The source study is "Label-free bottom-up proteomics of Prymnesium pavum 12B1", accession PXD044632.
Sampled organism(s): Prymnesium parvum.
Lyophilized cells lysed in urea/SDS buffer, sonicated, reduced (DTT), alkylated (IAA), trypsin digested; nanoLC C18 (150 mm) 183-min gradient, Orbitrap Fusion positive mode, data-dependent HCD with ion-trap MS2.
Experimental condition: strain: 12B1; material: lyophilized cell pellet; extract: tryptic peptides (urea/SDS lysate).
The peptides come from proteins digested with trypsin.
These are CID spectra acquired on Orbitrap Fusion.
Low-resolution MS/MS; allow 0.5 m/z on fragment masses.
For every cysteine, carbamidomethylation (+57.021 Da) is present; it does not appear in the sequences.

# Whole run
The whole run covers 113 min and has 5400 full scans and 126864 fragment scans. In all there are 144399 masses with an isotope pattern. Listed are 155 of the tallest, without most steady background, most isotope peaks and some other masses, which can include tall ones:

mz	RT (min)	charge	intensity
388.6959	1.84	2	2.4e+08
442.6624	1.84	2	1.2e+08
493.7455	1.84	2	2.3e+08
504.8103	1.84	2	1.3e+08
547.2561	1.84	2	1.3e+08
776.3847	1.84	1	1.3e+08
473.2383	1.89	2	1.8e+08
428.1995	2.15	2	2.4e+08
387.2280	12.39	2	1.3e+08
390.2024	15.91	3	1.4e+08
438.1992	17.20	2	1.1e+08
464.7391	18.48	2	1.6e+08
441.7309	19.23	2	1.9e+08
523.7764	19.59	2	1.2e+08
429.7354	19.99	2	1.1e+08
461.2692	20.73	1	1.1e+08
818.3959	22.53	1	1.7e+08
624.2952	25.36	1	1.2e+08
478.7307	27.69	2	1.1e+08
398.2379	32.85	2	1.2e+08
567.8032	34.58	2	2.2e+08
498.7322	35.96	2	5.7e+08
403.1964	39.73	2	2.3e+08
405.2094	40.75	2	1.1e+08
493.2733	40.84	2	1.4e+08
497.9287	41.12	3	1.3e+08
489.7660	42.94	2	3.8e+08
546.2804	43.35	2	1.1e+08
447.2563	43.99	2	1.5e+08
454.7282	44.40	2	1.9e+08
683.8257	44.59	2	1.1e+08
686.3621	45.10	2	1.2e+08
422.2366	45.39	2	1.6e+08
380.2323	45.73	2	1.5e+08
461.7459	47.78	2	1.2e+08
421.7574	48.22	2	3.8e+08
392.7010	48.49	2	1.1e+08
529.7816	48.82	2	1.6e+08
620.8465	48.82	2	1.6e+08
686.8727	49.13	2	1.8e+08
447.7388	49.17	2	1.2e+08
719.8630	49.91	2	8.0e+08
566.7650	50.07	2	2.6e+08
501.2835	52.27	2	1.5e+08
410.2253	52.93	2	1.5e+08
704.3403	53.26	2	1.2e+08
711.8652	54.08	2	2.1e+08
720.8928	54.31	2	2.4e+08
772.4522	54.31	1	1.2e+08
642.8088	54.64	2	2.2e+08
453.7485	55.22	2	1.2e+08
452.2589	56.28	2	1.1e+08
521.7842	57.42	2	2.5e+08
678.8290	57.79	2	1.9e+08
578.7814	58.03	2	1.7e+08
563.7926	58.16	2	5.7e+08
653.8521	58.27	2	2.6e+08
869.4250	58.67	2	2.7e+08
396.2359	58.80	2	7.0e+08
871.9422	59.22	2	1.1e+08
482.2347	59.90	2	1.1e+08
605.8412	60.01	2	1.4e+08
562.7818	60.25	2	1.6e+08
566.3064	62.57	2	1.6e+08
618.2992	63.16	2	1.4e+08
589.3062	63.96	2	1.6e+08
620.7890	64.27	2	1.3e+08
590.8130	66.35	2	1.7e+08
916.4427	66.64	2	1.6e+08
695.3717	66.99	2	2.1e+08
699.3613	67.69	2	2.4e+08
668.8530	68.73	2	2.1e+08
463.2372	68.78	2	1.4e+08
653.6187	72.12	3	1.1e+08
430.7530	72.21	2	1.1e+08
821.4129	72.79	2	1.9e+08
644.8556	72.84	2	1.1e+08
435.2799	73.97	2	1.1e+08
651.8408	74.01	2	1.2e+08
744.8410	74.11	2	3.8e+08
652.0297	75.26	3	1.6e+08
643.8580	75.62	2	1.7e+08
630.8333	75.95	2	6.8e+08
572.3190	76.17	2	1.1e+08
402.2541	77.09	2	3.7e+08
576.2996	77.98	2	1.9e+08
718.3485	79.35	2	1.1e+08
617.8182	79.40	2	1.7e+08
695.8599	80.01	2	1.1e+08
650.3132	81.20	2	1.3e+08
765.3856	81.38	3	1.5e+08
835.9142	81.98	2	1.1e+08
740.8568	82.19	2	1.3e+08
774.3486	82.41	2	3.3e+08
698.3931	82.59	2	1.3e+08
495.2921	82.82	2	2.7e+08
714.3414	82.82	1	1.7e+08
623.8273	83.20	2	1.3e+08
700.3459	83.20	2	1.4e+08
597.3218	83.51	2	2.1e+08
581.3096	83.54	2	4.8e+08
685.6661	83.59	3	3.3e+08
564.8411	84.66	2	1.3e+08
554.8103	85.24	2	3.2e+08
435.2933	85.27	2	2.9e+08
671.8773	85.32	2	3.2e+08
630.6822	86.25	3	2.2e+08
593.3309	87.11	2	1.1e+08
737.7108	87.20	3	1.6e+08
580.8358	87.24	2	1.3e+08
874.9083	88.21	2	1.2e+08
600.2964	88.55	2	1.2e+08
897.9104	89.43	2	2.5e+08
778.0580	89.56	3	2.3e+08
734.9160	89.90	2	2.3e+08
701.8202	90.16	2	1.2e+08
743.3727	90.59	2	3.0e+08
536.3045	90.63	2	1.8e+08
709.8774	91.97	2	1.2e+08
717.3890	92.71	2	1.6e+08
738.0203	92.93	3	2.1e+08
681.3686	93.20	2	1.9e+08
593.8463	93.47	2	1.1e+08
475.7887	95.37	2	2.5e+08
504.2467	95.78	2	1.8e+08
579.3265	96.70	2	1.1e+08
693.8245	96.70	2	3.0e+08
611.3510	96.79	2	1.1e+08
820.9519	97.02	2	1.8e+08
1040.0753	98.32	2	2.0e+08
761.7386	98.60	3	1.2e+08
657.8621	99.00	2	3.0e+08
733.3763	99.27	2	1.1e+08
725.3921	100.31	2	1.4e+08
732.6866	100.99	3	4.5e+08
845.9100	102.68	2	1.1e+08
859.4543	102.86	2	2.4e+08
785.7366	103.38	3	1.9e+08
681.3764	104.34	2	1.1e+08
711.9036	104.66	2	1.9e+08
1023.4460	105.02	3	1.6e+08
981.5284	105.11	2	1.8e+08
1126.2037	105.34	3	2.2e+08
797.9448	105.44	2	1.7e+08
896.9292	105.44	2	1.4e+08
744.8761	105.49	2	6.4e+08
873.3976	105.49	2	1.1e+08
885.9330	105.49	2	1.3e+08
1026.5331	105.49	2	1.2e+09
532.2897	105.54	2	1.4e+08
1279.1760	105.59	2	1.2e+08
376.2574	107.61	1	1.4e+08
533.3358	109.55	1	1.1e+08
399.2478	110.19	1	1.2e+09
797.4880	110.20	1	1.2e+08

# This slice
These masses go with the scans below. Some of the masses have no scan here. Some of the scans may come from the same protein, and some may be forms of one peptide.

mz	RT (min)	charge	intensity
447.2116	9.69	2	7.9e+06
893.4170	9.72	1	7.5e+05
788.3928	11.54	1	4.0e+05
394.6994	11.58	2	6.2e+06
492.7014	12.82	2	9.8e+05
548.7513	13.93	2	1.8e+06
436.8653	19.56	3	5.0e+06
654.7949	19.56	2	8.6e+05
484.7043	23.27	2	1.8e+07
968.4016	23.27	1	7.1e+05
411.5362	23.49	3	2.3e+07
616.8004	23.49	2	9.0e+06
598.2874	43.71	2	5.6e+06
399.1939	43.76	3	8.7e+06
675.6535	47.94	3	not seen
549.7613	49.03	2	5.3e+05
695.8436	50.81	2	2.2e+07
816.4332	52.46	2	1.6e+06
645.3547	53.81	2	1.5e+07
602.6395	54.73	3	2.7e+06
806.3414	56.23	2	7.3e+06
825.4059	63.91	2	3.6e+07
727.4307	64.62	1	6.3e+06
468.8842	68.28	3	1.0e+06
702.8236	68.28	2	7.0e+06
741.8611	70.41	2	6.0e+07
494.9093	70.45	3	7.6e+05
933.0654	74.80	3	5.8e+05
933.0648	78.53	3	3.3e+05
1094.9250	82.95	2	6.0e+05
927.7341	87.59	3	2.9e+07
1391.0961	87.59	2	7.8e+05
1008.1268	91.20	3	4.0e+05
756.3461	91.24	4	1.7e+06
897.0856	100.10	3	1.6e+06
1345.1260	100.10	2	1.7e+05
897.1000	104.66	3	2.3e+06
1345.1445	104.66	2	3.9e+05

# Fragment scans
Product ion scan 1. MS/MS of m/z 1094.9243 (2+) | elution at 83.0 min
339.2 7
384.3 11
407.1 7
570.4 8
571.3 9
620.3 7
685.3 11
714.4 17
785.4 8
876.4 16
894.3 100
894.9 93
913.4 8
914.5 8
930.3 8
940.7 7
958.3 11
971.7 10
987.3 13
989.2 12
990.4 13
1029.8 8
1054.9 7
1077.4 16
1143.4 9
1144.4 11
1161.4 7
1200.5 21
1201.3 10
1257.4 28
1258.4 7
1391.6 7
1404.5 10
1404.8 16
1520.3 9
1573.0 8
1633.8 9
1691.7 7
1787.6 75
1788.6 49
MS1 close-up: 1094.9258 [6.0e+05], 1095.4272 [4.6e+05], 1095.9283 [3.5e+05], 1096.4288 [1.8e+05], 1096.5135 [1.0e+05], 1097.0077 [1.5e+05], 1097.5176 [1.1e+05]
Peak labels: 384.3 -> b5-H2O, 570.4 -> y5, 620.3 -> y12-H2O++, 685.3 -> y6, 785.4 -> b10, 894.3 -> y18++, 913.4 -> y8, 914.5 -> b11-H2O, 930.3 -> y19++, 958.3 -> y20++, 987.3 -> y21++, 1143.4 -> y10, 1144.4 -> b14-NH3, 1161.4 -> b14, 1200.5 -> y11, 1201.3 -> y11 M+1, 1257.4 -> y12, 1391.6 -> b16, 1404.5 -> y13, 1633.8 -> y16, 1787.6 -> y18, 1788.6 -> y18 M+1
Peptide: ESGGAPGGGDFGGDDDLDGHDEL
Confidence: 0.99
Protein: Uncharacterized protein (AB1Y20_014575, A0AB34IES0)

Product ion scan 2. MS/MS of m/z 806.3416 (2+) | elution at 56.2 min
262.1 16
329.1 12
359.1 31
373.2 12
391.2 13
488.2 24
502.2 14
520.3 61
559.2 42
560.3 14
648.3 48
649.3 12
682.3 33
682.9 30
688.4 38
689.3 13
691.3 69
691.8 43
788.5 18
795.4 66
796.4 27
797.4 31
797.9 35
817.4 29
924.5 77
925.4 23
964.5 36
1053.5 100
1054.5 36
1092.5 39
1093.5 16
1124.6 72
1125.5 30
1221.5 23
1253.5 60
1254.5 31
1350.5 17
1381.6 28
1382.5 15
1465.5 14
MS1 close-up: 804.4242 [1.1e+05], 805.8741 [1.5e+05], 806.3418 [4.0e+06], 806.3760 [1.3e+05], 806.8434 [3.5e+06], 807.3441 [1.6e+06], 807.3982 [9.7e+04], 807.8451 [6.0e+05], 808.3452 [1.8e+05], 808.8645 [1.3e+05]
Peak labels: 262.1 -> y2, 359.1 -> b3, 373.2 -> y3-H2O, 391.2 -> y3, 488.2 -> b4, 502.2 -> y4-H2O, 520.3 -> y4, 559.2 -> b5, 560.3 -> b5 M+1, 648.3 -> y5, 649.3 -> y5 M+1, 688.4 -> b6, 689.3 -> b6 M+1, 691.3 -> y11++, 795.4 -> y6, 796.4 -> y6 M+1, 797.4 -> prec-H2O++, 817.4 -> b7, 924.5 -> y7, 925.4 -> y7 M+1, 964.5 -> b8, 1053.5 -> y8, 1054.5 -> y8 M+1, 1092.5 -> b9, 1093.5 -> b9 M+1, 1124.6 -> y9, 1125.5 -> y9 M+1, 1221.5 -> b10, 1253.5 -> y10, 1254.5 -> y10 M+1, 1350.5 -> b11, 1381.6 -> y11, 1382.5 -> y11 M+1, 1465.5 -> b12
Peptide: MVQEAEEFQEEDK
Confidence: 0.99
Protein: Uncharacterized protein (AB1Y20_014575, A0AB34IES0)

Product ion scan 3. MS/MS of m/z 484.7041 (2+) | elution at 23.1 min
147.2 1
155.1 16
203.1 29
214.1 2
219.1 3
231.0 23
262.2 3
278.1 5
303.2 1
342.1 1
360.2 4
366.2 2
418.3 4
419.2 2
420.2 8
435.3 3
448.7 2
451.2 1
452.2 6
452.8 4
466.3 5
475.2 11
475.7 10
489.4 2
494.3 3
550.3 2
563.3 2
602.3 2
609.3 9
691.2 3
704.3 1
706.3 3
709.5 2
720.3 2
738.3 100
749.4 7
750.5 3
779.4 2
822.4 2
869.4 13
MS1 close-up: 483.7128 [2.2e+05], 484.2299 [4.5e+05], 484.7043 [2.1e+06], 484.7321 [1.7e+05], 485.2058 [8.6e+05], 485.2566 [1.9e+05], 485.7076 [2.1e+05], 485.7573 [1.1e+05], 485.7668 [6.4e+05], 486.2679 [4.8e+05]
Peak labels: 147.2 -> y1, 203.1 -> a2, 231.0 -> b2, 278.1 -> y2, 360.2 -> b3, 435.3 -> y7++, 475.2 -> b4, 475.7 -> prec-H2O++, 494.3 -> y4, 609.3 -> y5, 691.2 -> b6, 738.3 -> y6, 869.4 -> y7
Peptide: VMEDSEMK
Confidence: 0.99
Protein: Uncharacterized protein (AB1Y20_014575, A0AB34IES0)

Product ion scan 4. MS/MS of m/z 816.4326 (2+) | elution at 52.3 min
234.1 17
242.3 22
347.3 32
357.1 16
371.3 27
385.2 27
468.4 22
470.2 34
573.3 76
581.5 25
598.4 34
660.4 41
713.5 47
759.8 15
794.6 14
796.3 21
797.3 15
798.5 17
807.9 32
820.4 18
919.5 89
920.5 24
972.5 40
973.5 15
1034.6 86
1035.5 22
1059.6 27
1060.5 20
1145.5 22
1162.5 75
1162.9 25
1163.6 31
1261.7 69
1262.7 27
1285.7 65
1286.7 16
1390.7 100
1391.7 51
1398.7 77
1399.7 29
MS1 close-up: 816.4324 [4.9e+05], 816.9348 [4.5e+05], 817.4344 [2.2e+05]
Peak labels: 234.1 -> y2, 242.3 -> b2, 347.3 -> y3, 371.3 -> b3, 470.2 -> b4, 573.3 -> y5, 581.5 -> b5-NH3, 598.4 -> b5, 660.4 -> y6, 713.5 -> b6, 759.8 -> y13++, 794.6 -> b7-H2O, 807.9 -> prec-H2O++, 820.4 -> y7, 919.5 -> y8, 920.5 -> y8 M+1, 972.5 -> b8, 973.5 -> b8 M+1, 1034.6 -> y9, 1035.5 -> y9 M+1, 1059.6 -> b9, 1060.5 -> b9 M+1, 1145.5 -> y10-NH3, 1162.5 -> y10, 1261.7 -> y11, 1262.7 -> y11 M+1, 1285.7 -> b11, 1286.7 -> b11 M+1, 1390.7 -> y12, 1391.7 -> y12 M+1, 1398.7 -> b12, 1399.7 -> b12 M+1
Peptide: LKEVQDVCSP(ox)IISK
Confidence: 0.75
Protein: Uncharacterized protein (AB1Y20_014575, A0AB34IES0), if the peptide is right

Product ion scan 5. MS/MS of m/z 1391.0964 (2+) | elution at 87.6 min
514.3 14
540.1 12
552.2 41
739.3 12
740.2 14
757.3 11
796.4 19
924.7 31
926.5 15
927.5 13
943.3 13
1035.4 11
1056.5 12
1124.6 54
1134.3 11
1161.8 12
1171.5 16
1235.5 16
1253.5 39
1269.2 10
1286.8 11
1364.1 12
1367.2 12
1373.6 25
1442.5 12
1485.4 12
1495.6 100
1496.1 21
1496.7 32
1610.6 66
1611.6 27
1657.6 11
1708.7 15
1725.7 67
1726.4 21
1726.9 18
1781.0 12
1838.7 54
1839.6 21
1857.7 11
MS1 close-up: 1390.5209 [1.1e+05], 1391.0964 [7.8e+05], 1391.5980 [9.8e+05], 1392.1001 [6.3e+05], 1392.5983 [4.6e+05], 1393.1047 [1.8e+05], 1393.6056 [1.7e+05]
Peak labels: 514.3 -> b5, 552.2 -> y4, 739.3 -> b7-H2O, 740.2 -> b7-NH3, 757.3 -> b7, 796.4 -> y6, 924.7 -> y7, 926.5 -> b8-NH3, 943.3 -> b8, 1035.4 -> y8-H2O, 1056.5 -> b9, 1124.6 -> y9, 1171.5 -> b10, 1235.5 -> y10-H2O, 1253.5 -> y10, 1495.6 -> y12, 1610.6 -> y13, 1611.6 -> y13 M+1, 1657.6 -> b14, 1708.7 -> y14-NH3, 1725.7 -> y14, 1838.7 -> y15, 1839.6 -> y15 M+1, 1857.7 -> b16
Peptide: ALEEANEWLDDNQEAEKEDFEEK
Confidence: 0.99
Protein: Uncharacterized protein (AB1Y20_014575, A0AB34IES0)

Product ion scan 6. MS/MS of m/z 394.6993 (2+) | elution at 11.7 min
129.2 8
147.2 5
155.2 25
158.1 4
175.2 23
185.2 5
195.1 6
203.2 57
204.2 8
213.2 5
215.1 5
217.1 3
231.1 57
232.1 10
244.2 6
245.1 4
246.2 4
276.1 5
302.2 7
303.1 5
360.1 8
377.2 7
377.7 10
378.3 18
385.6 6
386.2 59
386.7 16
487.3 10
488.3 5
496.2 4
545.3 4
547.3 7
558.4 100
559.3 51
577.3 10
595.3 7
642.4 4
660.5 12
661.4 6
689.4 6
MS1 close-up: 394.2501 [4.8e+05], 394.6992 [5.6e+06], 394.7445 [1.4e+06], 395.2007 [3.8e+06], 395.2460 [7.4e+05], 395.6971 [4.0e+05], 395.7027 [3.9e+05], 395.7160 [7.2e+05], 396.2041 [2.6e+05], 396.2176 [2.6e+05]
Peak labels: 129.2 -> y1-H2O, 147.2 -> y1, 203.2 -> a2, 213.2 -> b2-H2O, 231.1 -> b2, 244.2 -> y2, 302.2 -> b3, 487.3 -> y5, 545.3 -> b6, 558.4 -> y6, 642.4 -> b7, 689.4 -> y7
Peptide: VMAGGEPK
Confidence: 0.99
Protein: Uncharacterized protein (AB1Y20_014575, A0AB34IES0)

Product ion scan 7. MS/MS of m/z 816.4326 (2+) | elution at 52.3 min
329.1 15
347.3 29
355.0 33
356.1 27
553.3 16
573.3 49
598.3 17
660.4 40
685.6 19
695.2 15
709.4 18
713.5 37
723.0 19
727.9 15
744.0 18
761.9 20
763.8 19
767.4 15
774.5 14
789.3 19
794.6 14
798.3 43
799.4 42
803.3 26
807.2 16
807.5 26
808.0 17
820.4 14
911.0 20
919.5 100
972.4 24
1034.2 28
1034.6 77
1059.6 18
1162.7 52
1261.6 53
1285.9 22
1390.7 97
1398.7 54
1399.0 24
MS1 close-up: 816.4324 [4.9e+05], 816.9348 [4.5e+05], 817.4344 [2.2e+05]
Peak labels: 329.1 -> y3-H2O, 347.3 -> y3, 573.3 -> y5, 598.3 -> b5, 660.4 -> y6, 685.6 -> a6, 713.5 -> b6, 803.3 -> y7-NH3, 807.5 -> prec-H2O++, 820.4 -> y7, 919.5 -> y8, 972.4 -> b8, 1034.6 -> y9, 1059.6 -> b9, 1162.7 -> y10, 1261.6 -> y11, 1285.9 -> b11, 1390.7 -> y12, 1398.7 -> b12
Peptide: LKEVQDVCSP(ox)IISK
Confidence: 0.75
Protein: Uncharacterized protein (AB1Y20_014575, A0AB34IES0), if the peptide is right

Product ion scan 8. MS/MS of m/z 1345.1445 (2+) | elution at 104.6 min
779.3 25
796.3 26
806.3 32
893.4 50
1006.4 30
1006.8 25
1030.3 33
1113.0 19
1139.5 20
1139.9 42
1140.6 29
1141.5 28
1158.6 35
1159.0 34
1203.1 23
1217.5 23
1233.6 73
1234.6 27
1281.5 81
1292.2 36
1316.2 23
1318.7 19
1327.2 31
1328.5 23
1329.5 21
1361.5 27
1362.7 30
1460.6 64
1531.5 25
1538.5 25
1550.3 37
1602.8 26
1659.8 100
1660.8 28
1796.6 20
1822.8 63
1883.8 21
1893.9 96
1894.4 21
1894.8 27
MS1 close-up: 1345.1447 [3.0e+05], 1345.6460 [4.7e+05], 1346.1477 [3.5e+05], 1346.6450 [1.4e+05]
Peak labels: 779.3 -> b8-NH3, 796.3 -> b8, 806.3 -> y8, 893.4 -> y9, 1006.4 -> y10, 1030.3 -> b10, 1140.6 -> b12-H2O, 1158.6 -> b12, 1203.1 -> y25++, 1233.6 -> y13, 1234.6 -> y13 M+1, 1361.5 -> y14, 1460.6 -> y15, 1602.8 -> y17, 1659.8 -> y18, 1660.8 -> y18 M+1, 1822.8 -> y19, 1883.8 -> b20, 1893.9 -> y20
Peptide: GINPDEAVAYGAAVQGGILSGEGGEETK
Confidence: 0.90
Protein: Uncharacterized protein (AB1Y20_014575, A0AB34IES0)

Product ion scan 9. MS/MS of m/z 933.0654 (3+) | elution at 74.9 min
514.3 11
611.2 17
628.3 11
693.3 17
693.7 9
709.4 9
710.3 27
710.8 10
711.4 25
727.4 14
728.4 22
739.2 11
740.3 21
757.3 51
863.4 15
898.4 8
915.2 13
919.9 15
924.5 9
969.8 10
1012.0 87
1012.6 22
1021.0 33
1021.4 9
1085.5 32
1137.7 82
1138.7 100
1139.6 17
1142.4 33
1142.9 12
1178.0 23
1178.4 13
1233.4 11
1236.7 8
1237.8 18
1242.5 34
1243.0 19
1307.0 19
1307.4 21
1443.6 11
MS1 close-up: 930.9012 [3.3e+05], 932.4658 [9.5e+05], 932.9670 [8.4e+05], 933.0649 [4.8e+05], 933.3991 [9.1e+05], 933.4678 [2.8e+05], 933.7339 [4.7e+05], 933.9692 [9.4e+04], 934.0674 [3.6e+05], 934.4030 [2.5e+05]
Peak labels: 514.3 -> b5, 611.2 -> b6-NH3, 628.3 -> b6, 739.2 -> b7-H2O or y12-H2O++, 740.3 -> b7-NH3, 757.3 -> b7, 863.4 -> y14++, 919.9 -> y15++, 924.5 -> y7, 1012.0 -> y16-H2O++, 1021.0 -> y16++, 1085.5 -> y17++, 1142.4 -> y18++, 1178.0 -> y19++, 1242.5 -> y20++, 1307.4 -> y21++
Peptide: ALEEANEW(ox)LDDNQEAEKEDFEEK
Confidence: 0.40
Protein: Uncharacterized protein (AB1Y20_014575, A0AB34IES0), if the peptide is right

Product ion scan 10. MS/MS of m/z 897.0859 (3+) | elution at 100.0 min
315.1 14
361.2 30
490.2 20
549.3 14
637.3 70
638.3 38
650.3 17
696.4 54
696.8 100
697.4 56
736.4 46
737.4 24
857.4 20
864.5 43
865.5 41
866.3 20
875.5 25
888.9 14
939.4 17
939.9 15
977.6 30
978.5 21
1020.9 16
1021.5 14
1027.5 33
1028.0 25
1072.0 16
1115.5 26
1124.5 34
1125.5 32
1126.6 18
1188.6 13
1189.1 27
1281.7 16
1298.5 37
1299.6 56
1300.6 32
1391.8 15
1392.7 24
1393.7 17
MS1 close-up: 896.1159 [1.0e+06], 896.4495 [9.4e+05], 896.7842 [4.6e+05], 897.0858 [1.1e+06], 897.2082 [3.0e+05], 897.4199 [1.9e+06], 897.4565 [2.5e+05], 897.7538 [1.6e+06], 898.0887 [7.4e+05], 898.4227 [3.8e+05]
Peak labels: 315.1 -> b3, 361.2 -> y3, 490.2 -> y4, 549.3 -> b5, 637.3 -> y5, 638.3 -> y5 M+1, 650.3 -> b6, 696.8 -> y12++, 736.4 -> y6, 737.4 -> y6 M+1, 857.4 -> b15++, 864.5 -> y7, 939.4 -> y16++, 977.6 -> y8, 978.5 -> y8 M+1, 1020.9 -> y17++, 1027.5 -> b18++, 1124.5 -> y9, 1298.5 -> b11, 1391.8 -> y12
Peptide: SQVFSTYQDNQPAVM(ox)IQVFEGER
Confidence: 0.99
Protein: Uncharacterized protein (AB1Y20_014575, A0AB34IES0)

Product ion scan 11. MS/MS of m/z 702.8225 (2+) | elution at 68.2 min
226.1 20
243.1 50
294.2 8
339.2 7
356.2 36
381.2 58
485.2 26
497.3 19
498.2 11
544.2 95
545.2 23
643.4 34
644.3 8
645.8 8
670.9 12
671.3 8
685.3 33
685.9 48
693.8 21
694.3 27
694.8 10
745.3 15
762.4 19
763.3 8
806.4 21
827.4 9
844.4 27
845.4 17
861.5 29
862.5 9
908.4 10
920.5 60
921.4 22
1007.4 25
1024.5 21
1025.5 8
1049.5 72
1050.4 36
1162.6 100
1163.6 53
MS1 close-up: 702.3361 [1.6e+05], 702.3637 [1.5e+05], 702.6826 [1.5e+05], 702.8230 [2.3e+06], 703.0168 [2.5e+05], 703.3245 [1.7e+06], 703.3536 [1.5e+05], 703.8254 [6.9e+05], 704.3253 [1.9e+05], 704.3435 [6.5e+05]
Peak labels: 226.1 -> b2-NH3, 243.1 -> b2, 294.2 -> y2, 339.2 -> b3-NH3, 356.2 -> b3, 381.2 -> y3, 485.2 -> b4, 544.2 -> y4, 545.2 -> y4 M+1, 643.4 -> y5, 644.3 -> y5 M+1, 645.8 -> y10++, 693.8 -> prec-H2O++, 745.3 -> b6-NH3, 762.4 -> b6, 763.3 -> b6 M+1, 806.4 -> y6, 844.4 -> b7-NH3, 845.4 -> b7-NH3 M+1, 861.5 -> b7, 862.5 -> b7 M+1, 920.5 -> y7, 921.4 -> y7 M+1, 1007.4 -> b8-NH3, 1024.5 -> b8, 1025.5 -> b8 M+1, 1049.5 -> y8, 1050.4 -> y8 M+1, 1162.6 -> y9, 1163.6 -> y9 M+1
Peptide: NQLENYVYSM(ox)K
Confidence: 0.99
Protein: Uncharacterized protein (AB1Y20_014575, A0AB34IES0)

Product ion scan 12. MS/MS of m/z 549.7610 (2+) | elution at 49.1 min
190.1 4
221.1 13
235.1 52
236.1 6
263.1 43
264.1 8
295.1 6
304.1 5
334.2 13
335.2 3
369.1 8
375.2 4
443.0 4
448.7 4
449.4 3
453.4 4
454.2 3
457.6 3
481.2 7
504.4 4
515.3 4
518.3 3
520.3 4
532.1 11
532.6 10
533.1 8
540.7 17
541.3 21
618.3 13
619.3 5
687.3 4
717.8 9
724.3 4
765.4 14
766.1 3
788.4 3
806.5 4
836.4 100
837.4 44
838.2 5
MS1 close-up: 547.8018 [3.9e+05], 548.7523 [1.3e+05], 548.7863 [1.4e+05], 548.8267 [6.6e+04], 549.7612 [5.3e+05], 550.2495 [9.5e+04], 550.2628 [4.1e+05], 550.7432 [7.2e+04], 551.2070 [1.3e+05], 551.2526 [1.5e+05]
Peak labels: 235.1 -> a2, 263.1 -> b2, 304.1 -> y2, 334.2 -> b3, 375.2 -> y3, 481.2 -> b4, 540.7 -> prec-H2O++, 618.3 -> y5, 619.3 -> y5 M+1, 724.3 -> b6, 765.4 -> y6, 836.4 -> y7, 837.4 -> y7 M+1
Peptide: YVAFNEAER
Confidence: 0.99
Protein: Uncharacterized protein (AB1Y20_014575, A0AB34IES0)

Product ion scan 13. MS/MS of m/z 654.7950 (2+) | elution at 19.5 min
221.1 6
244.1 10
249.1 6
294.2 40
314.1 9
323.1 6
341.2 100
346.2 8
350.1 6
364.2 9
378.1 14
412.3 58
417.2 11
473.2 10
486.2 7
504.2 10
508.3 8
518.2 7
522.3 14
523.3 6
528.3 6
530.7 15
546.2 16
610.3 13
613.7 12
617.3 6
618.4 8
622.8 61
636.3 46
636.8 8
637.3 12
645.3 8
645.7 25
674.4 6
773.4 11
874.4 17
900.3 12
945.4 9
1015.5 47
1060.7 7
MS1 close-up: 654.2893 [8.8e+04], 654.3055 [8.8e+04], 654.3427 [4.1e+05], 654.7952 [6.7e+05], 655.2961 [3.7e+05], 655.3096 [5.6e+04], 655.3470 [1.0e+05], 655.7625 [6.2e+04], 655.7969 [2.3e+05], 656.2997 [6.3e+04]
Peak labels: 221.1 -> a2, 249.1 -> b2, 294.2 -> y2, 346.2 -> b3-H2O, 364.2 -> b3, 417.2 -> b4-H2O, 473.2 -> y8++, 518.2 -> b5-H2O, 528.3 -> y4-H2O, 530.7 -> y9++, 546.2 -> y4, 617.3 -> b6-H2O, 645.7 -> prec-H2O++, 674.4 -> y5, 773.4 -> y6, 874.4 -> y7, 900.3 -> b8, 945.4 -> y8, 1015.5 -> b9, 1060.7 -> y9
Peptide: FTDATVQHDM(ox)K
Confidence: 0.99
Protein: Uncharacterized protein (AB1Y20_014575, A0AB34IES0)

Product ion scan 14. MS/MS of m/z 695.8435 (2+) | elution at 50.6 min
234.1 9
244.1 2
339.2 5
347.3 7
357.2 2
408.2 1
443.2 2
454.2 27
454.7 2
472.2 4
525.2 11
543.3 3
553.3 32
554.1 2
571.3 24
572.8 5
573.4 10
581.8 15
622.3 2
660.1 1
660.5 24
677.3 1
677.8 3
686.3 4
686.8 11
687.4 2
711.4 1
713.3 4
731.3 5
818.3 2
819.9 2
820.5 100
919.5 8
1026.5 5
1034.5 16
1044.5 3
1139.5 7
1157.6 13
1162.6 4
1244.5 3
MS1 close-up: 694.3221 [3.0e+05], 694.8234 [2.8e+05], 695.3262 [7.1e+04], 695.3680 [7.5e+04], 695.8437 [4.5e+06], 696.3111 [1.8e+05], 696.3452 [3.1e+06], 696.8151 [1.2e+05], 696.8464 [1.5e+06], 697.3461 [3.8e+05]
Peak labels: 234.1 -> y2, 339.2 -> b3-H2O, 347.3 -> y3, 357.2 -> b3, 454.2 -> b4-H2O, 472.2 -> b4, 543.3 -> a5, 553.3 -> b5-H2O, 554.1 -> b5-H2O M+1, 571.3 -> b5, 572.8 -> y10-H2O++, 573.4 -> y5, 581.8 -> y10++, 622.3 -> y11-H2O++, 660.5 -> y6, 686.8 -> prec-H2O++, 713.3 -> b6-H2O, 731.3 -> b6, 818.3 -> b7, 820.5 -> y7, 919.5 -> y8, 1026.5 -> b9-H2O, 1034.5 -> y9, 1044.5 -> b9, 1139.5 -> b10-H2O, 1157.6 -> b10, 1162.6 -> y10, 1244.5 -> b11
Peptide: EVQDVCSP(ox)IISK
Confidence: 0.75
Protein: Uncharacterized protein (AB1Y20_014575, A0AB34IES0), if the peptide is right

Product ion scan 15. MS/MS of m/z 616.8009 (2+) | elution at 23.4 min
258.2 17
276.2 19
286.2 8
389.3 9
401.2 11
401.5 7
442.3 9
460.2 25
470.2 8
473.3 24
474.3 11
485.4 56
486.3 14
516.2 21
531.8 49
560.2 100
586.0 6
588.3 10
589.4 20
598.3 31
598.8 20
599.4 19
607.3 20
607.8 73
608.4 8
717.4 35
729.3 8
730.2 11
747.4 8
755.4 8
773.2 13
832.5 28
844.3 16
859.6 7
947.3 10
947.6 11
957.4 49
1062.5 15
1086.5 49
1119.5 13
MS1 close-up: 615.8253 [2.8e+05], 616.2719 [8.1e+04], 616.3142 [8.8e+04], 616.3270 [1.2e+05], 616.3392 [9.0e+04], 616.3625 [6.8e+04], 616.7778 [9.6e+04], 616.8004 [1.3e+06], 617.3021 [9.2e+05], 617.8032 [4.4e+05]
Peak labels: 258.2 -> a3 or y2-H2O, 276.2 -> y2, 286.2 -> b3, 389.3 -> y3, 401.2 -> b4, 442.3 -> y4-H2O, 460.2 -> y4, 470.2 -> b9-H2O++, 516.2 -> b5, 531.8 -> y9++, 560.2 -> y10++, 589.4 -> y5, 607.8 -> prec-H2O++, 717.4 -> y6, 755.4 -> b7-H2O, 773.2 -> b7, 832.5 -> y7, 844.3 -> b8, 947.6 -> y8, 957.4 -> b9, 1062.5 -> y9, 1086.5 -> b10, 1119.5 -> y10
Peptide: IGDDDKEAIEK
Confidence: 0.99
Protein: Uncharacterized protein (AB1Y20_014575, A0AB34IES0)

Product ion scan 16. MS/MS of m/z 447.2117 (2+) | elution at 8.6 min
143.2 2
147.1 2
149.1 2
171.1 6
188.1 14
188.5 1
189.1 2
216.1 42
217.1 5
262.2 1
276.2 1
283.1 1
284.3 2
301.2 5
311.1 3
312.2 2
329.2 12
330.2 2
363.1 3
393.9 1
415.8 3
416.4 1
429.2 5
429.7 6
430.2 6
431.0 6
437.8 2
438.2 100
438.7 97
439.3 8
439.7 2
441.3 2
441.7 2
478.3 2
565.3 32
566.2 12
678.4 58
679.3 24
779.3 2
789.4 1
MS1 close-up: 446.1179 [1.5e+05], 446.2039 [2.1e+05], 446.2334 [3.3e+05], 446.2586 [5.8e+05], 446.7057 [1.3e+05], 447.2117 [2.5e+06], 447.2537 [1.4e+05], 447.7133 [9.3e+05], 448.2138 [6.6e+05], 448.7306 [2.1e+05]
Peak labels: 147.1 -> y1, 188.1 -> a2, 216.1 -> b2, 301.2 -> a3, 311.1 -> b3-H2O, 329.2 -> b3, 363.1 -> y3, 438.2 -> prec-H2O++, 565.3 -> y5, 566.2 -> y5 M+1, 678.4 -> y6, 679.3 -> y6 M+1
Peptide: NTLSDSEK
Confidence: 0.99
Protein: Uncharacterized protein (AB1Y20_014575, A0AB34IES0)

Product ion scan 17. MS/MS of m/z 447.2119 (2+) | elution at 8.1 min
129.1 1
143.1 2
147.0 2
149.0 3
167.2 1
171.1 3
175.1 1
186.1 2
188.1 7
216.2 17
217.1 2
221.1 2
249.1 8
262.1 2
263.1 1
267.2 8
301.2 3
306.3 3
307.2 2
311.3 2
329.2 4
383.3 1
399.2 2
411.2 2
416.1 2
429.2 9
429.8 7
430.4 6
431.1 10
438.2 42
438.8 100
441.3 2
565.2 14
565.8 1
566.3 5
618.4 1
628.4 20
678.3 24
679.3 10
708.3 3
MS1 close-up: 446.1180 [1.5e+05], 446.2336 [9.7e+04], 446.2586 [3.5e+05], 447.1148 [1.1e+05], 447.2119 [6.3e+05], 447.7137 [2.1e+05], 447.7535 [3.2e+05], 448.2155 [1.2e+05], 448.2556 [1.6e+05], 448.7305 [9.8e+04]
Same precursor as scan 16. The peaks in common include scan 16's b2, b3, y1, y5 and y6.
Peak labels: 147.0 -> y1, 188.1 -> a2, 216.2 -> b2, 301.2 -> a3, 329.2 -> b3, 399.2 -> b4-NH3, 416.1 -> b4, 438.2 -> prec-H2O++, 565.2 -> y5, 678.3 -> y6, 679.3 -> y6 M+1
Peptide: NTLSDSEK
Confidence: 0.99
Protein: Uncharacterized protein (AB1Y20_014575, A0AB34IES0)

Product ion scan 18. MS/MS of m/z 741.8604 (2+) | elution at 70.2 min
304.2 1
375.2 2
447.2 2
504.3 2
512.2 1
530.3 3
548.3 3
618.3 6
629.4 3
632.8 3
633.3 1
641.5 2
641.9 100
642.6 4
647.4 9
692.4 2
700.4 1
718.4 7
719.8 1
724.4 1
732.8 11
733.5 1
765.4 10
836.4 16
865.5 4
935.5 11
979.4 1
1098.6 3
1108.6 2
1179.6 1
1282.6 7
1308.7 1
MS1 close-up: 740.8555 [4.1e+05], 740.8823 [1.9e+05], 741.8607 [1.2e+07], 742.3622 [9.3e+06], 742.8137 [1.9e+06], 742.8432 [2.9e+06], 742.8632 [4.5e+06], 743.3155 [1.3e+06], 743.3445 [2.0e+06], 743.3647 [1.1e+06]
Relative to scan 12, the neutral mass is about 384.20 Da heavier. The peaks in common include scan 12's y2, y3, y5, y6 and y7. Shifted by that mass: scan 12's b2 to 647.4 (b6 here), b3 to 718.4 (b7 here), b4 to 865.5 (b8 here), b6 to 1108.6 (b10 here).
Peak labels: 304.2 -> y2, 375.2 -> y3, 504.3 -> y4, 530.3 -> b5-H2O, 548.3 -> b5, 618.3 -> y5, 629.4 -> b6-H2O, 632.8 -> y11-H2O++, 641.9 -> y11++, 647.4 -> b6, 692.4 -> y12++, 700.4 -> b7-H2O, 718.4 -> b7, 732.8 -> prec-H2O++, 765.4 -> y6, 836.4 -> y7, 865.5 -> b8, 935.5 -> y8, 1098.6 -> y9, 1108.6 -> b10, 1179.6 -> b11, 1282.6 -> y11, 1308.7 -> b12
Peptide: VTPSYVAFNEAER
Confidence: 0.99
Protein: Uncharacterized protein (AB1Y20_014575, A0AB34IES0)

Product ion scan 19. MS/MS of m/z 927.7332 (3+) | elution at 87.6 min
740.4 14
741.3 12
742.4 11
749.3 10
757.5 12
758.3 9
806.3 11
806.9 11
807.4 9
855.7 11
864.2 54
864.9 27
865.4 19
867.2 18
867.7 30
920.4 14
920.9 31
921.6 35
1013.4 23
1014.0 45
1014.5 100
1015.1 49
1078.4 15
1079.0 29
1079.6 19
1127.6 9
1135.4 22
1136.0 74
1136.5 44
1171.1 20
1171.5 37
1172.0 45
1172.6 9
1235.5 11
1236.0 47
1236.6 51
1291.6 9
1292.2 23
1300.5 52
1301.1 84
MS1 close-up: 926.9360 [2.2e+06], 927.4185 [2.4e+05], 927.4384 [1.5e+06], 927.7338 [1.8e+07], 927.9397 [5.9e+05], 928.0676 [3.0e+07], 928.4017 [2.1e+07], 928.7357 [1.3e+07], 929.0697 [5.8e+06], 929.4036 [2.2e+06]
Peak labels: 757.5 -> b7, 806.3 -> y13++, 864.9 -> b15++, 920.4 -> y15++ or b16-H2O++, 1013.4 -> y16++, 1171.5 -> b10, 1235.5 -> y10-H2O
Peptide: ALEEANEWLDDNQEAEKEDFEEK
Confidence: 0.60
Protein: Uncharacterized protein (AB1Y20_014575, A0AB34IES0), if the peptide is right

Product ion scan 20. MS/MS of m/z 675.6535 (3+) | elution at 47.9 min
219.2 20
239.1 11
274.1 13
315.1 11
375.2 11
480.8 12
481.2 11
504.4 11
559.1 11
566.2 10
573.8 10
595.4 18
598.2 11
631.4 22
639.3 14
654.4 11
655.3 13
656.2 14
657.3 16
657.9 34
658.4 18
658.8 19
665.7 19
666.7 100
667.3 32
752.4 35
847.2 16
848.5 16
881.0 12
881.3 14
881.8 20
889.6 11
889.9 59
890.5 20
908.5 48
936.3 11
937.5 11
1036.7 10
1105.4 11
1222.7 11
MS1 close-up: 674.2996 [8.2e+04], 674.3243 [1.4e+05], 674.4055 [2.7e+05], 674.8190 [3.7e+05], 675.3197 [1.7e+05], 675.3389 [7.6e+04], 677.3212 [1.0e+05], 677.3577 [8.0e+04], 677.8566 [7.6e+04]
Peak labels: 219.2 -> a2, 375.2 -> b3, 504.4 -> b4, 752.4 -> y12-H2O++, 881.0 -> y14-H2O++, 889.9 -> y14++
Peptide: M(ox)VQEAEEFQEEDKKIR
Confidence: 0.40
Protein: Uncharacterized protein (AB1Y20_014575, A0AB34IES0), if the peptide is right

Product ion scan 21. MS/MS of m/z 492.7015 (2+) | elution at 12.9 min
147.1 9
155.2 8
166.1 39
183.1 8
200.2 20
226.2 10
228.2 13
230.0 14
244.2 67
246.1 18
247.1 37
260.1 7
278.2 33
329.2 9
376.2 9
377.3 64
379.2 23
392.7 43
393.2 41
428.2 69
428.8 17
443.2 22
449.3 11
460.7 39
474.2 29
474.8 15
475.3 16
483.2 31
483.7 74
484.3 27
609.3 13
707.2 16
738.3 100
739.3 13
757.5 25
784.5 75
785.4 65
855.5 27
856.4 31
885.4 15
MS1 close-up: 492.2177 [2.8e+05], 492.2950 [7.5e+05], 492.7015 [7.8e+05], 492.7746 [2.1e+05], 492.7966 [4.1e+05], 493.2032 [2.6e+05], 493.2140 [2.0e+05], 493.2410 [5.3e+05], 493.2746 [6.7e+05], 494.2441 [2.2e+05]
Against scan 3, the neutral mass is about 15.99 Da heavier. Recurring here: that scan's y1, y2, y5 and y6. Shifted by that mass, divided by the ion's charge: scan 3's b2 to 247.1, b3 to 376.2, b6 to 707.2, y7 to 885.4, y7++ to 443.2.
Peak labels: 147.1 -> y1, 247.1 -> b2, 260.1 -> y2-H2O, 278.2 -> y2, 376.2 -> b3, 443.2 -> y7++, 483.7 -> prec-H2O++, 609.3 -> y5, 707.2 -> b6, 738.3 -> y6, 739.3 -> y6 M+1, 885.4 -> y7
Peptide: VM(ox)EDSEMK
Confidence: 0.99
Protein: Uncharacterized protein (AB1Y20_014575, A0AB34IES0)

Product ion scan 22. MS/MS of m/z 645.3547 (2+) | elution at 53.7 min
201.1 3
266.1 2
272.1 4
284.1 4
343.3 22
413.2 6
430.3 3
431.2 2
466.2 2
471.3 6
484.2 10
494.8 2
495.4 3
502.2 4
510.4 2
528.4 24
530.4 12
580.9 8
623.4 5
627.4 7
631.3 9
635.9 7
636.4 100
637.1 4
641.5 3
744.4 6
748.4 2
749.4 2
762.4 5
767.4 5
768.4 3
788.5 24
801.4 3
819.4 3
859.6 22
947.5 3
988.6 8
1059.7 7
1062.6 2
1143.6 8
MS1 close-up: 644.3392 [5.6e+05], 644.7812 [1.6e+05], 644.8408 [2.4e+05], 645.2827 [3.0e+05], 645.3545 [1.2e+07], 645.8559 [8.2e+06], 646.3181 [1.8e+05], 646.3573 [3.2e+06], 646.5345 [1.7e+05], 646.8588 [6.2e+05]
Peak labels: 284.1 -> b3-H2O, 343.3 -> y3, 413.2 -> b4-H2O, 430.3 -> y8++, 431.2 -> b4, 471.3 -> y4, 484.2 -> b5-H2O, 494.8 -> y9++, 502.2 -> b5, 510.4 -> y5-H2O, 528.4 -> y5, 530.4 -> y10++, 580.9 -> y11++, 623.4 -> y6-H2O, 631.3 -> b6-H2O, 636.4 -> prec-H2O++, 641.5 -> y6, 744.4 -> b7-H2O, 762.4 -> b7, 788.5 -> y7, 801.4 -> b8-H2O, 819.4 -> b8, 859.6 -> y8, 947.5 -> b9, 988.6 -> y9, 1059.7 -> y10
Peptide: ETAEAFLGKPVK
Confidence: 0.99
Protein: Uncharacterized protein (AB1Y20_014575, A0AB34IES0)

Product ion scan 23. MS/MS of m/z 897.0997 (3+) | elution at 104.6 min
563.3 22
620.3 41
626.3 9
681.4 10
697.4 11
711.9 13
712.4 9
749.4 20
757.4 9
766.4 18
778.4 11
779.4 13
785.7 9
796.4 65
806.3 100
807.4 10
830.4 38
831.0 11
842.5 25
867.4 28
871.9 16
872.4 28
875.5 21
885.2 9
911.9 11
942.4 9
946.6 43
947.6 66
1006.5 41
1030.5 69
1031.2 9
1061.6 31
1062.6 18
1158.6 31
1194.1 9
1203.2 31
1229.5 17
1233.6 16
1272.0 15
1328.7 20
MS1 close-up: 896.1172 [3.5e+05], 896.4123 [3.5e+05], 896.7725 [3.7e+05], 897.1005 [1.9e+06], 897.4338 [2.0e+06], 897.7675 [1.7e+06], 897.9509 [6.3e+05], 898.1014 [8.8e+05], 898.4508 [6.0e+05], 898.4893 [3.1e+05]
The same neutral mass as scan 8, at another charge and at about the same time. Shared peaks include scan 8's b8, b10, b12, y8, y10, y13 and y25++.
Peak labels: 563.3 -> y5, 620.3 -> y6, 626.3 -> b6, 681.4 -> y14++, 697.4 -> b7, 749.4 -> y7, 757.4 -> b16++, 766.4 -> y16++, 778.4 -> b8-H2O, 779.4 -> b8-NH3, 796.4 -> b8, 806.3 -> y8, 807.4 -> y8 M+1, 830.4 -> y18++, 842.5 -> b18++, 867.4 -> b9, 875.5 -> y9-H2O, 911.9 -> y19++, 942.4 -> b20++, 947.6 -> y20++, 1006.5 -> y10, 1030.5 -> b10, 1158.6 -> b12, 1194.1 -> y25-H2O++, 1203.2 -> y25++, 1229.5 -> b13, 1233.6 -> y13, 1272.0 -> b27++, 1328.7 -> b14
Peptide: GINPDEAVAYGAAVQGGILSGEGGEETK
Confidence: 0.99
Protein: Uncharacterized protein (AB1Y20_014575, A0AB34IES0)

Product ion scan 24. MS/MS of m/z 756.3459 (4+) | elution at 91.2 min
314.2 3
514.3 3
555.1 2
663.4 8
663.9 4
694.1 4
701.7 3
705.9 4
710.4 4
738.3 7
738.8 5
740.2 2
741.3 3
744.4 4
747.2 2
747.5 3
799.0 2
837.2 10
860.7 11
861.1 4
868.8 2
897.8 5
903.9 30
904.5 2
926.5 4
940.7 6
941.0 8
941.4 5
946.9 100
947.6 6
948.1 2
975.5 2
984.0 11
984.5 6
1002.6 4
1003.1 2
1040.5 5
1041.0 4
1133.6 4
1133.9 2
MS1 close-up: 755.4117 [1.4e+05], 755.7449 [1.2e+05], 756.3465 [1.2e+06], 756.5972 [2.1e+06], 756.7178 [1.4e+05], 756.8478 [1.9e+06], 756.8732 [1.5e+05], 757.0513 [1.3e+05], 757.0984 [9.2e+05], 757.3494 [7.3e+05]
Peak labels: 314.2 -> b3, 514.3 -> b5, 740.2 -> b7-NH3, 837.2 -> y20+++, 860.7 -> y21+++ or y14-NH3++, 903.9 -> y22+++, 941.0 -> y23-H2O+++, 946.9 -> y23+++, 984.0 -> y16++, 1040.5 -> y17++, 1133.6 -> y18++
Peptide: ALEEANEWLDDNQEAEKEDFEEKLK
Confidence: 0.99
Protein: Uncharacterized protein (AB1Y20_014575, A0AB34IES0)

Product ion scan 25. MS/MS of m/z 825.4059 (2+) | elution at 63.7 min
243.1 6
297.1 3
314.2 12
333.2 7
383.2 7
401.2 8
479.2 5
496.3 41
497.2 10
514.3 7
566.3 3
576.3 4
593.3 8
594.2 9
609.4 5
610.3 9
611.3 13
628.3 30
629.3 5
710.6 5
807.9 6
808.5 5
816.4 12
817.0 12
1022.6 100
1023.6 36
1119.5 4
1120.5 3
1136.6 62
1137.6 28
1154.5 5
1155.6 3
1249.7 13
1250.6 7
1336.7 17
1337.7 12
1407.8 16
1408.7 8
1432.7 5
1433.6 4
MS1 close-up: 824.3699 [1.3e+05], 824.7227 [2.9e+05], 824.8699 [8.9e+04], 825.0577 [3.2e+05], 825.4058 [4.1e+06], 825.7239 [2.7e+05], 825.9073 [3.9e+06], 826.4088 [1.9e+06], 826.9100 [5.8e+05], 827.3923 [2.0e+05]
Peak labels: 243.1 -> b2, 297.1 -> b3-NH3, 314.2 -> b3, 333.2 -> y3, 383.2 -> b4-H2O, 401.2 -> b4, 479.2 -> y4-NH3, 496.3 -> y4, 514.3 -> b5, 609.4 -> y5, 610.3 -> b6-H2O, 611.3 -> b6-NH3, 628.3 -> b6, 629.3 -> b6 M+1, 710.6 -> y6, 808.5 -> b8-H2O, 816.4 -> prec-H2O++, 1022.6 -> y9, 1023.6 -> y9 M+1, 1119.5 -> y10-NH3, 1120.5 -> y10-NH3 M+1, 1136.6 -> y10, 1154.5 -> b11, 1155.6 -> b11 M+1, 1249.7 -> y11, 1250.6 -> y11 M+1, 1336.7 -> y12, 1337.7 -> y12 M+1, 1407.8 -> y13, 1408.7 -> y13 M+1, 1432.7 -> b13, 1433.6 -> b13 M+1
Peptide: NQASLNPTNTIYDAK
Confidence: 0.99
Protein: Uncharacterized protein (AB1Y20_014575, A0AB34IES0)

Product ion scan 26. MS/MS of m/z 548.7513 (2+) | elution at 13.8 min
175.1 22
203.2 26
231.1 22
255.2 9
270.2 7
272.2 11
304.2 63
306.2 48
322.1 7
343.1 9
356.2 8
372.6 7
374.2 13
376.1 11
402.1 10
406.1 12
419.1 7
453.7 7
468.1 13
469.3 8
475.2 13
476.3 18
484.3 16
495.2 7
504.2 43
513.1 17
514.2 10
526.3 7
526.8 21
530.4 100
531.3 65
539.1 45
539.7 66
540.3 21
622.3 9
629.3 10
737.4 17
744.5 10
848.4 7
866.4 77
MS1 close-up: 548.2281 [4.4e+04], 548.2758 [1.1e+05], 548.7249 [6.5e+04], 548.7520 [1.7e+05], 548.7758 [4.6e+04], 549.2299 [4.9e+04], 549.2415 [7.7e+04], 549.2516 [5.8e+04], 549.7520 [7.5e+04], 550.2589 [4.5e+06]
Relative to scan 3, the neutral mass is about 128.09 Da heavier. Shared peaks include scan 3's b2 and b4. Shifted by that mass: that scan's y2 to 406.1 (y3 here), y4 to 622.3 (y5 here), y5 to 737.4 (y6 here), y6 to 866.4 (y7 here).
Peak labels: 203.2 -> a2, 231.1 -> b2, 343.1 -> b3-NH3, 406.1 -> y3, 475.2 -> b4, 539.7 -> prec-H2O++, 622.3 -> y5, 737.4 -> y6, 848.4 -> y7-H2O, 866.4 -> y7
Peptide: VMEDSEMKK
Confidence: 0.99
Protein: Uncharacterized protein (AB1Y20_014575, A0AB34IES0)

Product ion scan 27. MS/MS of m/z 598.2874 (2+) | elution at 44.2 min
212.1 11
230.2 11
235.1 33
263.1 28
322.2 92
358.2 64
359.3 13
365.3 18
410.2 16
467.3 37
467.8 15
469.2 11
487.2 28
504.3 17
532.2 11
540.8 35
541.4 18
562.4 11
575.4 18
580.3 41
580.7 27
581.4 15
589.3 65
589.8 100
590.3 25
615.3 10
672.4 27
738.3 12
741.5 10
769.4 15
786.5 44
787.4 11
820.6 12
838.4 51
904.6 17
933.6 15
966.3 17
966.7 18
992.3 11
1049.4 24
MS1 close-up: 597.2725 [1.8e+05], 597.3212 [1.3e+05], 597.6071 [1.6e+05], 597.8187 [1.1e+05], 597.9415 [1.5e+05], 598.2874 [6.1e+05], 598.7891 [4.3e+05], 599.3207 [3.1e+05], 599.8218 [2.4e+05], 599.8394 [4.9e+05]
Peak labels: 235.1 -> a2, 263.1 -> b2, 358.2 -> y3, 359.3 -> y3 M+1, 410.2 -> b3, 467.3 -> y8++, 469.2 -> y4-H2O, 487.2 -> y4, 540.8 -> y9++, 589.3 -> prec-H2O++, 615.3 -> y5, 672.4 -> y6, 769.4 -> y7-NH3, 786.5 -> y7, 787.4 -> y7 M+1, 838.4 -> b7, 933.6 -> y8, 1049.4 -> b9
Peptide: DFFNGKEPNK
Confidence: 0.99
Protein: Uncharacterized protein (AB1Y20_014575, A0AB34IES0)

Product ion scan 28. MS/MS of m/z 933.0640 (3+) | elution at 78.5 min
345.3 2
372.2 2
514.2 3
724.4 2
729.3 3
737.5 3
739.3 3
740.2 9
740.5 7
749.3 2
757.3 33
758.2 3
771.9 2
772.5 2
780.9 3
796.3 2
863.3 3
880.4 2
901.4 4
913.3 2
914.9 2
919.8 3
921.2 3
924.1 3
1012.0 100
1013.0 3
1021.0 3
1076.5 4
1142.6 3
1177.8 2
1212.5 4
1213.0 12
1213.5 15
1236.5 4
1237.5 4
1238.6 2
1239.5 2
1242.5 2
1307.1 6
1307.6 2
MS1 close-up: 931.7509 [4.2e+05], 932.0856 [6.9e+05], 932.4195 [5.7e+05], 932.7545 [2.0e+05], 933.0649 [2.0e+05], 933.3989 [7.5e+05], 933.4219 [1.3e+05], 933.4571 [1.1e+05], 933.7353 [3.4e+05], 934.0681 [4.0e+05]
Peak labels: 514.2 -> b5, 729.3 -> a7, 740.2 -> b7-NH3, 757.3 -> b7, 758.2 -> b7 M+1, 796.3 -> y6, 863.3 -> y14++, 919.8 -> y15++, 1012.0 -> y16-H2O++, 1021.0 -> y16++, 1076.5 -> y17-H2O++, 1142.6 -> y18++, 1177.8 -> y19++, 1236.5 -> y10-NH3, 1237.5 -> y10-NH3 M+1, 1242.5 -> y20++, 1307.1 -> y21++
Peptide: ALEEANEW(ox)LDDNQEAEKEDFEEK
Confidence: 0.40
Protein: Uncharacterized protein (AB1Y20_014575, A0AB34IES0), if the peptide is right

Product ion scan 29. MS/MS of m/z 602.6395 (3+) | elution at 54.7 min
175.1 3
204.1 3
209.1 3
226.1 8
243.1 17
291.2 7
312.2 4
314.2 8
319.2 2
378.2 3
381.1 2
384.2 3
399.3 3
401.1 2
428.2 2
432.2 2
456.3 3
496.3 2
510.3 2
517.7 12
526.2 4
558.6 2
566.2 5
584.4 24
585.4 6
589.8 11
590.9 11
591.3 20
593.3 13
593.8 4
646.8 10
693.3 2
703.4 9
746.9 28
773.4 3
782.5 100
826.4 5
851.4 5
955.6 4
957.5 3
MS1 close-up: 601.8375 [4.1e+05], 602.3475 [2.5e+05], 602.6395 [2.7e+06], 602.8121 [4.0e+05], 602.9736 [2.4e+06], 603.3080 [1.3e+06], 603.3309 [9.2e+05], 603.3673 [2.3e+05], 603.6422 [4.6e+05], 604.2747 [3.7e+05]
Against scan 25, the neutral mass is about 156.10 Da heavier. The peaks in common include that scan's b2, b3 and b4.
Peak labels: 175.1 -> y1, 226.1 -> b2-NH3, 243.1 -> b2, 314.2 -> b3, 384.2 -> b4-NH3, 401.1 -> b4, 496.3 -> b5-H2O, 589.8 -> y10++, 646.8 -> y11++, 703.4 -> y12++, 746.9 -> y13++, 782.5 -> y14++, 826.4 -> b8
Peptide: NQASLNPTNTIYDAKR
Confidence: 0.90
Protein: Uncharacterized protein (AB1Y20_014575, A0AB34IES0)

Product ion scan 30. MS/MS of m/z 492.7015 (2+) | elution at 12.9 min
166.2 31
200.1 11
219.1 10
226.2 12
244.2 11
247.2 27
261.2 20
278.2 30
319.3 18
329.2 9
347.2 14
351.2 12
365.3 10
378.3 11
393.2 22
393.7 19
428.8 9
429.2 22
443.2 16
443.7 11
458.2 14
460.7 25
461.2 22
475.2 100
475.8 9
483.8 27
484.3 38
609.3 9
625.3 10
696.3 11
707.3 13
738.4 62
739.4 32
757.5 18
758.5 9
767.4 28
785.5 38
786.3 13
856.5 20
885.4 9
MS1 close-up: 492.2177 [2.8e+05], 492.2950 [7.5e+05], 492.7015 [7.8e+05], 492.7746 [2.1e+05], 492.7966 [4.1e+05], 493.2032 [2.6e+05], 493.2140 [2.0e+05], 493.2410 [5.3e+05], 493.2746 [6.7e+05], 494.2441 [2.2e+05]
Same precursor as scan 21 and at about the same time. The peaks in common include scan 21's b2, b6, y2, y5, y6, y7 and y7++.
Peak labels: 219.1 -> a2, 247.2 -> b2, 261.2 -> y2-NH3, 278.2 -> y2, 443.2 -> y7++, 483.8 -> prec-H2O++, 609.3 -> y5, 707.3 -> b6, 738.4 -> y6, 739.4 -> y6 M+1, 885.4 -> y7
Peptide: VM(ox)EDSEMK
Confidence: 0.98
Protein: Uncharacterized protein (AB1Y20_014575, A0AB34IES0)

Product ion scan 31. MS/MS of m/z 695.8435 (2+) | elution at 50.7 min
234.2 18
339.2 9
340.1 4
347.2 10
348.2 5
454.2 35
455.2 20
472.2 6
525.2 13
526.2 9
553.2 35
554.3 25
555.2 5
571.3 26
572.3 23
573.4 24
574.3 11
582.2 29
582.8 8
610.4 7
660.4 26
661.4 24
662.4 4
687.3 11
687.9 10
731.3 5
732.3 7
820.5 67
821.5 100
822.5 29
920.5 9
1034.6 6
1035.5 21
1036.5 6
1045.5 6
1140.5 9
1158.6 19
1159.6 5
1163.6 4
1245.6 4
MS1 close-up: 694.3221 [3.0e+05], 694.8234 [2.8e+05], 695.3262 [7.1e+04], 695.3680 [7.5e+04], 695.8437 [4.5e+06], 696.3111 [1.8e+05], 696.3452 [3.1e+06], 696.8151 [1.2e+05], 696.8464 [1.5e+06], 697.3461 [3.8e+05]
Peak labels: 234.2 -> y2, 339.2 -> b3-H2O, 347.2 -> y3, 454.2 -> b4-H2O, 472.2 -> b4, 553.2 -> b5-H2O, 571.3 -> b5, 573.4 -> y5, 574.3 -> y5 M+1, 660.4 -> y6, 731.3 -> b6, 820.5 -> y7, 1034.6 -> y9, 1140.5 -> b10-NH3
Peptide: EVQDVCSP(ox)IISK
Confidence: 0.75
Protein: Uncharacterized protein (AB1Y20_014575, A0AB34IES0), if the peptide is right

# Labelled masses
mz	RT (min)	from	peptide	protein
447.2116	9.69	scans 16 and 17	NTLSDSEK	Uncharacterized protein (A0AB34IES0)
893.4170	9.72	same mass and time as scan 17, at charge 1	NTLSDSEK	Uncharacterized protein (A0AB34IES0)
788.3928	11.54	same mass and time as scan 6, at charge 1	VMAGGEPK	Uncharacterized protein (A0AB34IES0)
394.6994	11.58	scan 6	VMAGGEPK	Uncharacterized protein (A0AB34IES0)
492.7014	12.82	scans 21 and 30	VM(ox)EDSEMK	Uncharacterized protein (A0AB34IES0)
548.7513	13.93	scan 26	VMEDSEMKK	Uncharacterized protein (A0AB34IES0)
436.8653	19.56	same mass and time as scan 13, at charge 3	FTDATVQHDM(ox)K	Uncharacterized protein (A0AB34IES0)
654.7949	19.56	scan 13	FTDATVQHDM(ox)K	Uncharacterized protein (A0AB34IES0)
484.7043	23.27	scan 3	VMEDSEMK	Uncharacterized protein (A0AB34IES0)
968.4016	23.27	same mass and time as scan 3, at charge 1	VMEDSEMK	Uncharacterized protein (A0AB34IES0)
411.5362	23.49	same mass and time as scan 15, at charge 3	IGDDDKEAIEK	Uncharacterized protein (A0AB34IES0)
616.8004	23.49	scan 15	IGDDDKEAIEK	Uncharacterized protein (A0AB34IES0)
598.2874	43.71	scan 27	DFFNGKEPNK	Uncharacterized protein (A0AB34IES0)
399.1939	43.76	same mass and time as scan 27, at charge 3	DFFNGKEPNK	Uncharacterized protein (A0AB34IES0)
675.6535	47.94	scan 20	M(ox)VQEAEEFQEEDKKIR (only a guess)	Uncharacterized protein (A0AB34IES0), if the peptide is right
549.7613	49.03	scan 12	YVAFNEAER	Uncharacterized protein (A0AB34IES0)
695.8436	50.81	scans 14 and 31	EVQDVCSP(ox)IISK (uncertain)	Uncharacterized protein (A0AB34IES0), if the peptide is right
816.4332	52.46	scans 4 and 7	LKEVQDVCSP(ox)IISK (uncertain)	Uncharacterized protein (A0AB34IES0), if the peptide is right
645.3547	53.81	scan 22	ETAEAFLGKPVK	Uncharacterized protein (A0AB34IES0)
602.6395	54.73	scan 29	NQASLNPTNTIYDAKR	Uncharacterized protein (A0AB34IES0)
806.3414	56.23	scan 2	MVQEAEEFQEEDK	Uncharacterized protein (A0AB34IES0)
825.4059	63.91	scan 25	NQASLNPTNTIYDAK	Uncharacterized protein (A0AB34IES0)
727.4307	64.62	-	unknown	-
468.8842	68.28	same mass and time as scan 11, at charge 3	NQLENYVYSM(ox)K	Uncharacterized protein (A0AB34IES0)
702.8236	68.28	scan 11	NQLENYVYSM(ox)K	Uncharacterized protein (A0AB34IES0)
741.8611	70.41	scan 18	VTPSYVAFNEAER	Uncharacterized protein (A0AB34IES0)
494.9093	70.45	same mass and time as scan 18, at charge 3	VTPSYVAFNEAER	Uncharacterized protein (A0AB34IES0)
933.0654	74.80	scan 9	ALEEANEW(ox)LDDNQEAEKEDFEEK (only a guess)	Uncharacterized protein (A0AB34IES0), if the peptide is right
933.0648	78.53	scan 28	ALEEANEW(ox)LDDNQEAEKEDFEEK (only a guess)	Uncharacterized protein (A0AB34IES0), if the peptide is right
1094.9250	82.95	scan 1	ESGGAPGGGDFGGDDDLDGHDEL	Uncharacterized protein (A0AB34IES0)
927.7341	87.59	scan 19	ALEEANEWLDDNQEAEKEDFEEK (uncertain)	Uncharacterized protein (A0AB34IES0), if the peptide is right
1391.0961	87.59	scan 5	ALEEANEWLDDNQEAEKEDFEEK	Uncharacterized protein (A0AB34IES0)
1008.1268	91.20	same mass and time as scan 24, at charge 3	ALEEANEWLDDNQEAEKEDFEEKLK	Uncharacterized protein (A0AB34IES0)
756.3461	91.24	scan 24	ALEEANEWLDDNQEAEKEDFEEKLK	Uncharacterized protein (A0AB34IES0)
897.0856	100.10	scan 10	SQVFSTYQDNQPAVM(ox)IQVFEGER	Uncharacterized protein (A0AB34IES0)
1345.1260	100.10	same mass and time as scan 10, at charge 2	SQVFSTYQDNQPAVM(ox)IQVFEGER	Uncharacterized protein (A0AB34IES0)
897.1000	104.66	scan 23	GINPDEAVAYGAAVQGGILSGEGGEETK	Uncharacterized protein (A0AB34IES0)
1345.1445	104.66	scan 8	GINPDEAVAYGAAVQGGILSGEGGEETK	Uncharacterized protein (A0AB34IES0)

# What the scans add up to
- Scans 1, 2, 3, 5, 6, 8, 10, 11, 12, 13, 15, 16, 17, 18, 21, 22, 23, 24, 25, 26, 27, 29 and 30: 19 peptides of Uncharacterized protein (AB1Y20_014575, A0AB34IES0). These scans cover residues 57-69, 77-92, 98-108, 125-132, 149-160, 339-347, 371-408, 444-466, 537-549, 559-577, 583-618 and 634-656 of its 656 residues. Scans 4, 7, 9, 14, 19, 20, 28 and 31 may belong here too.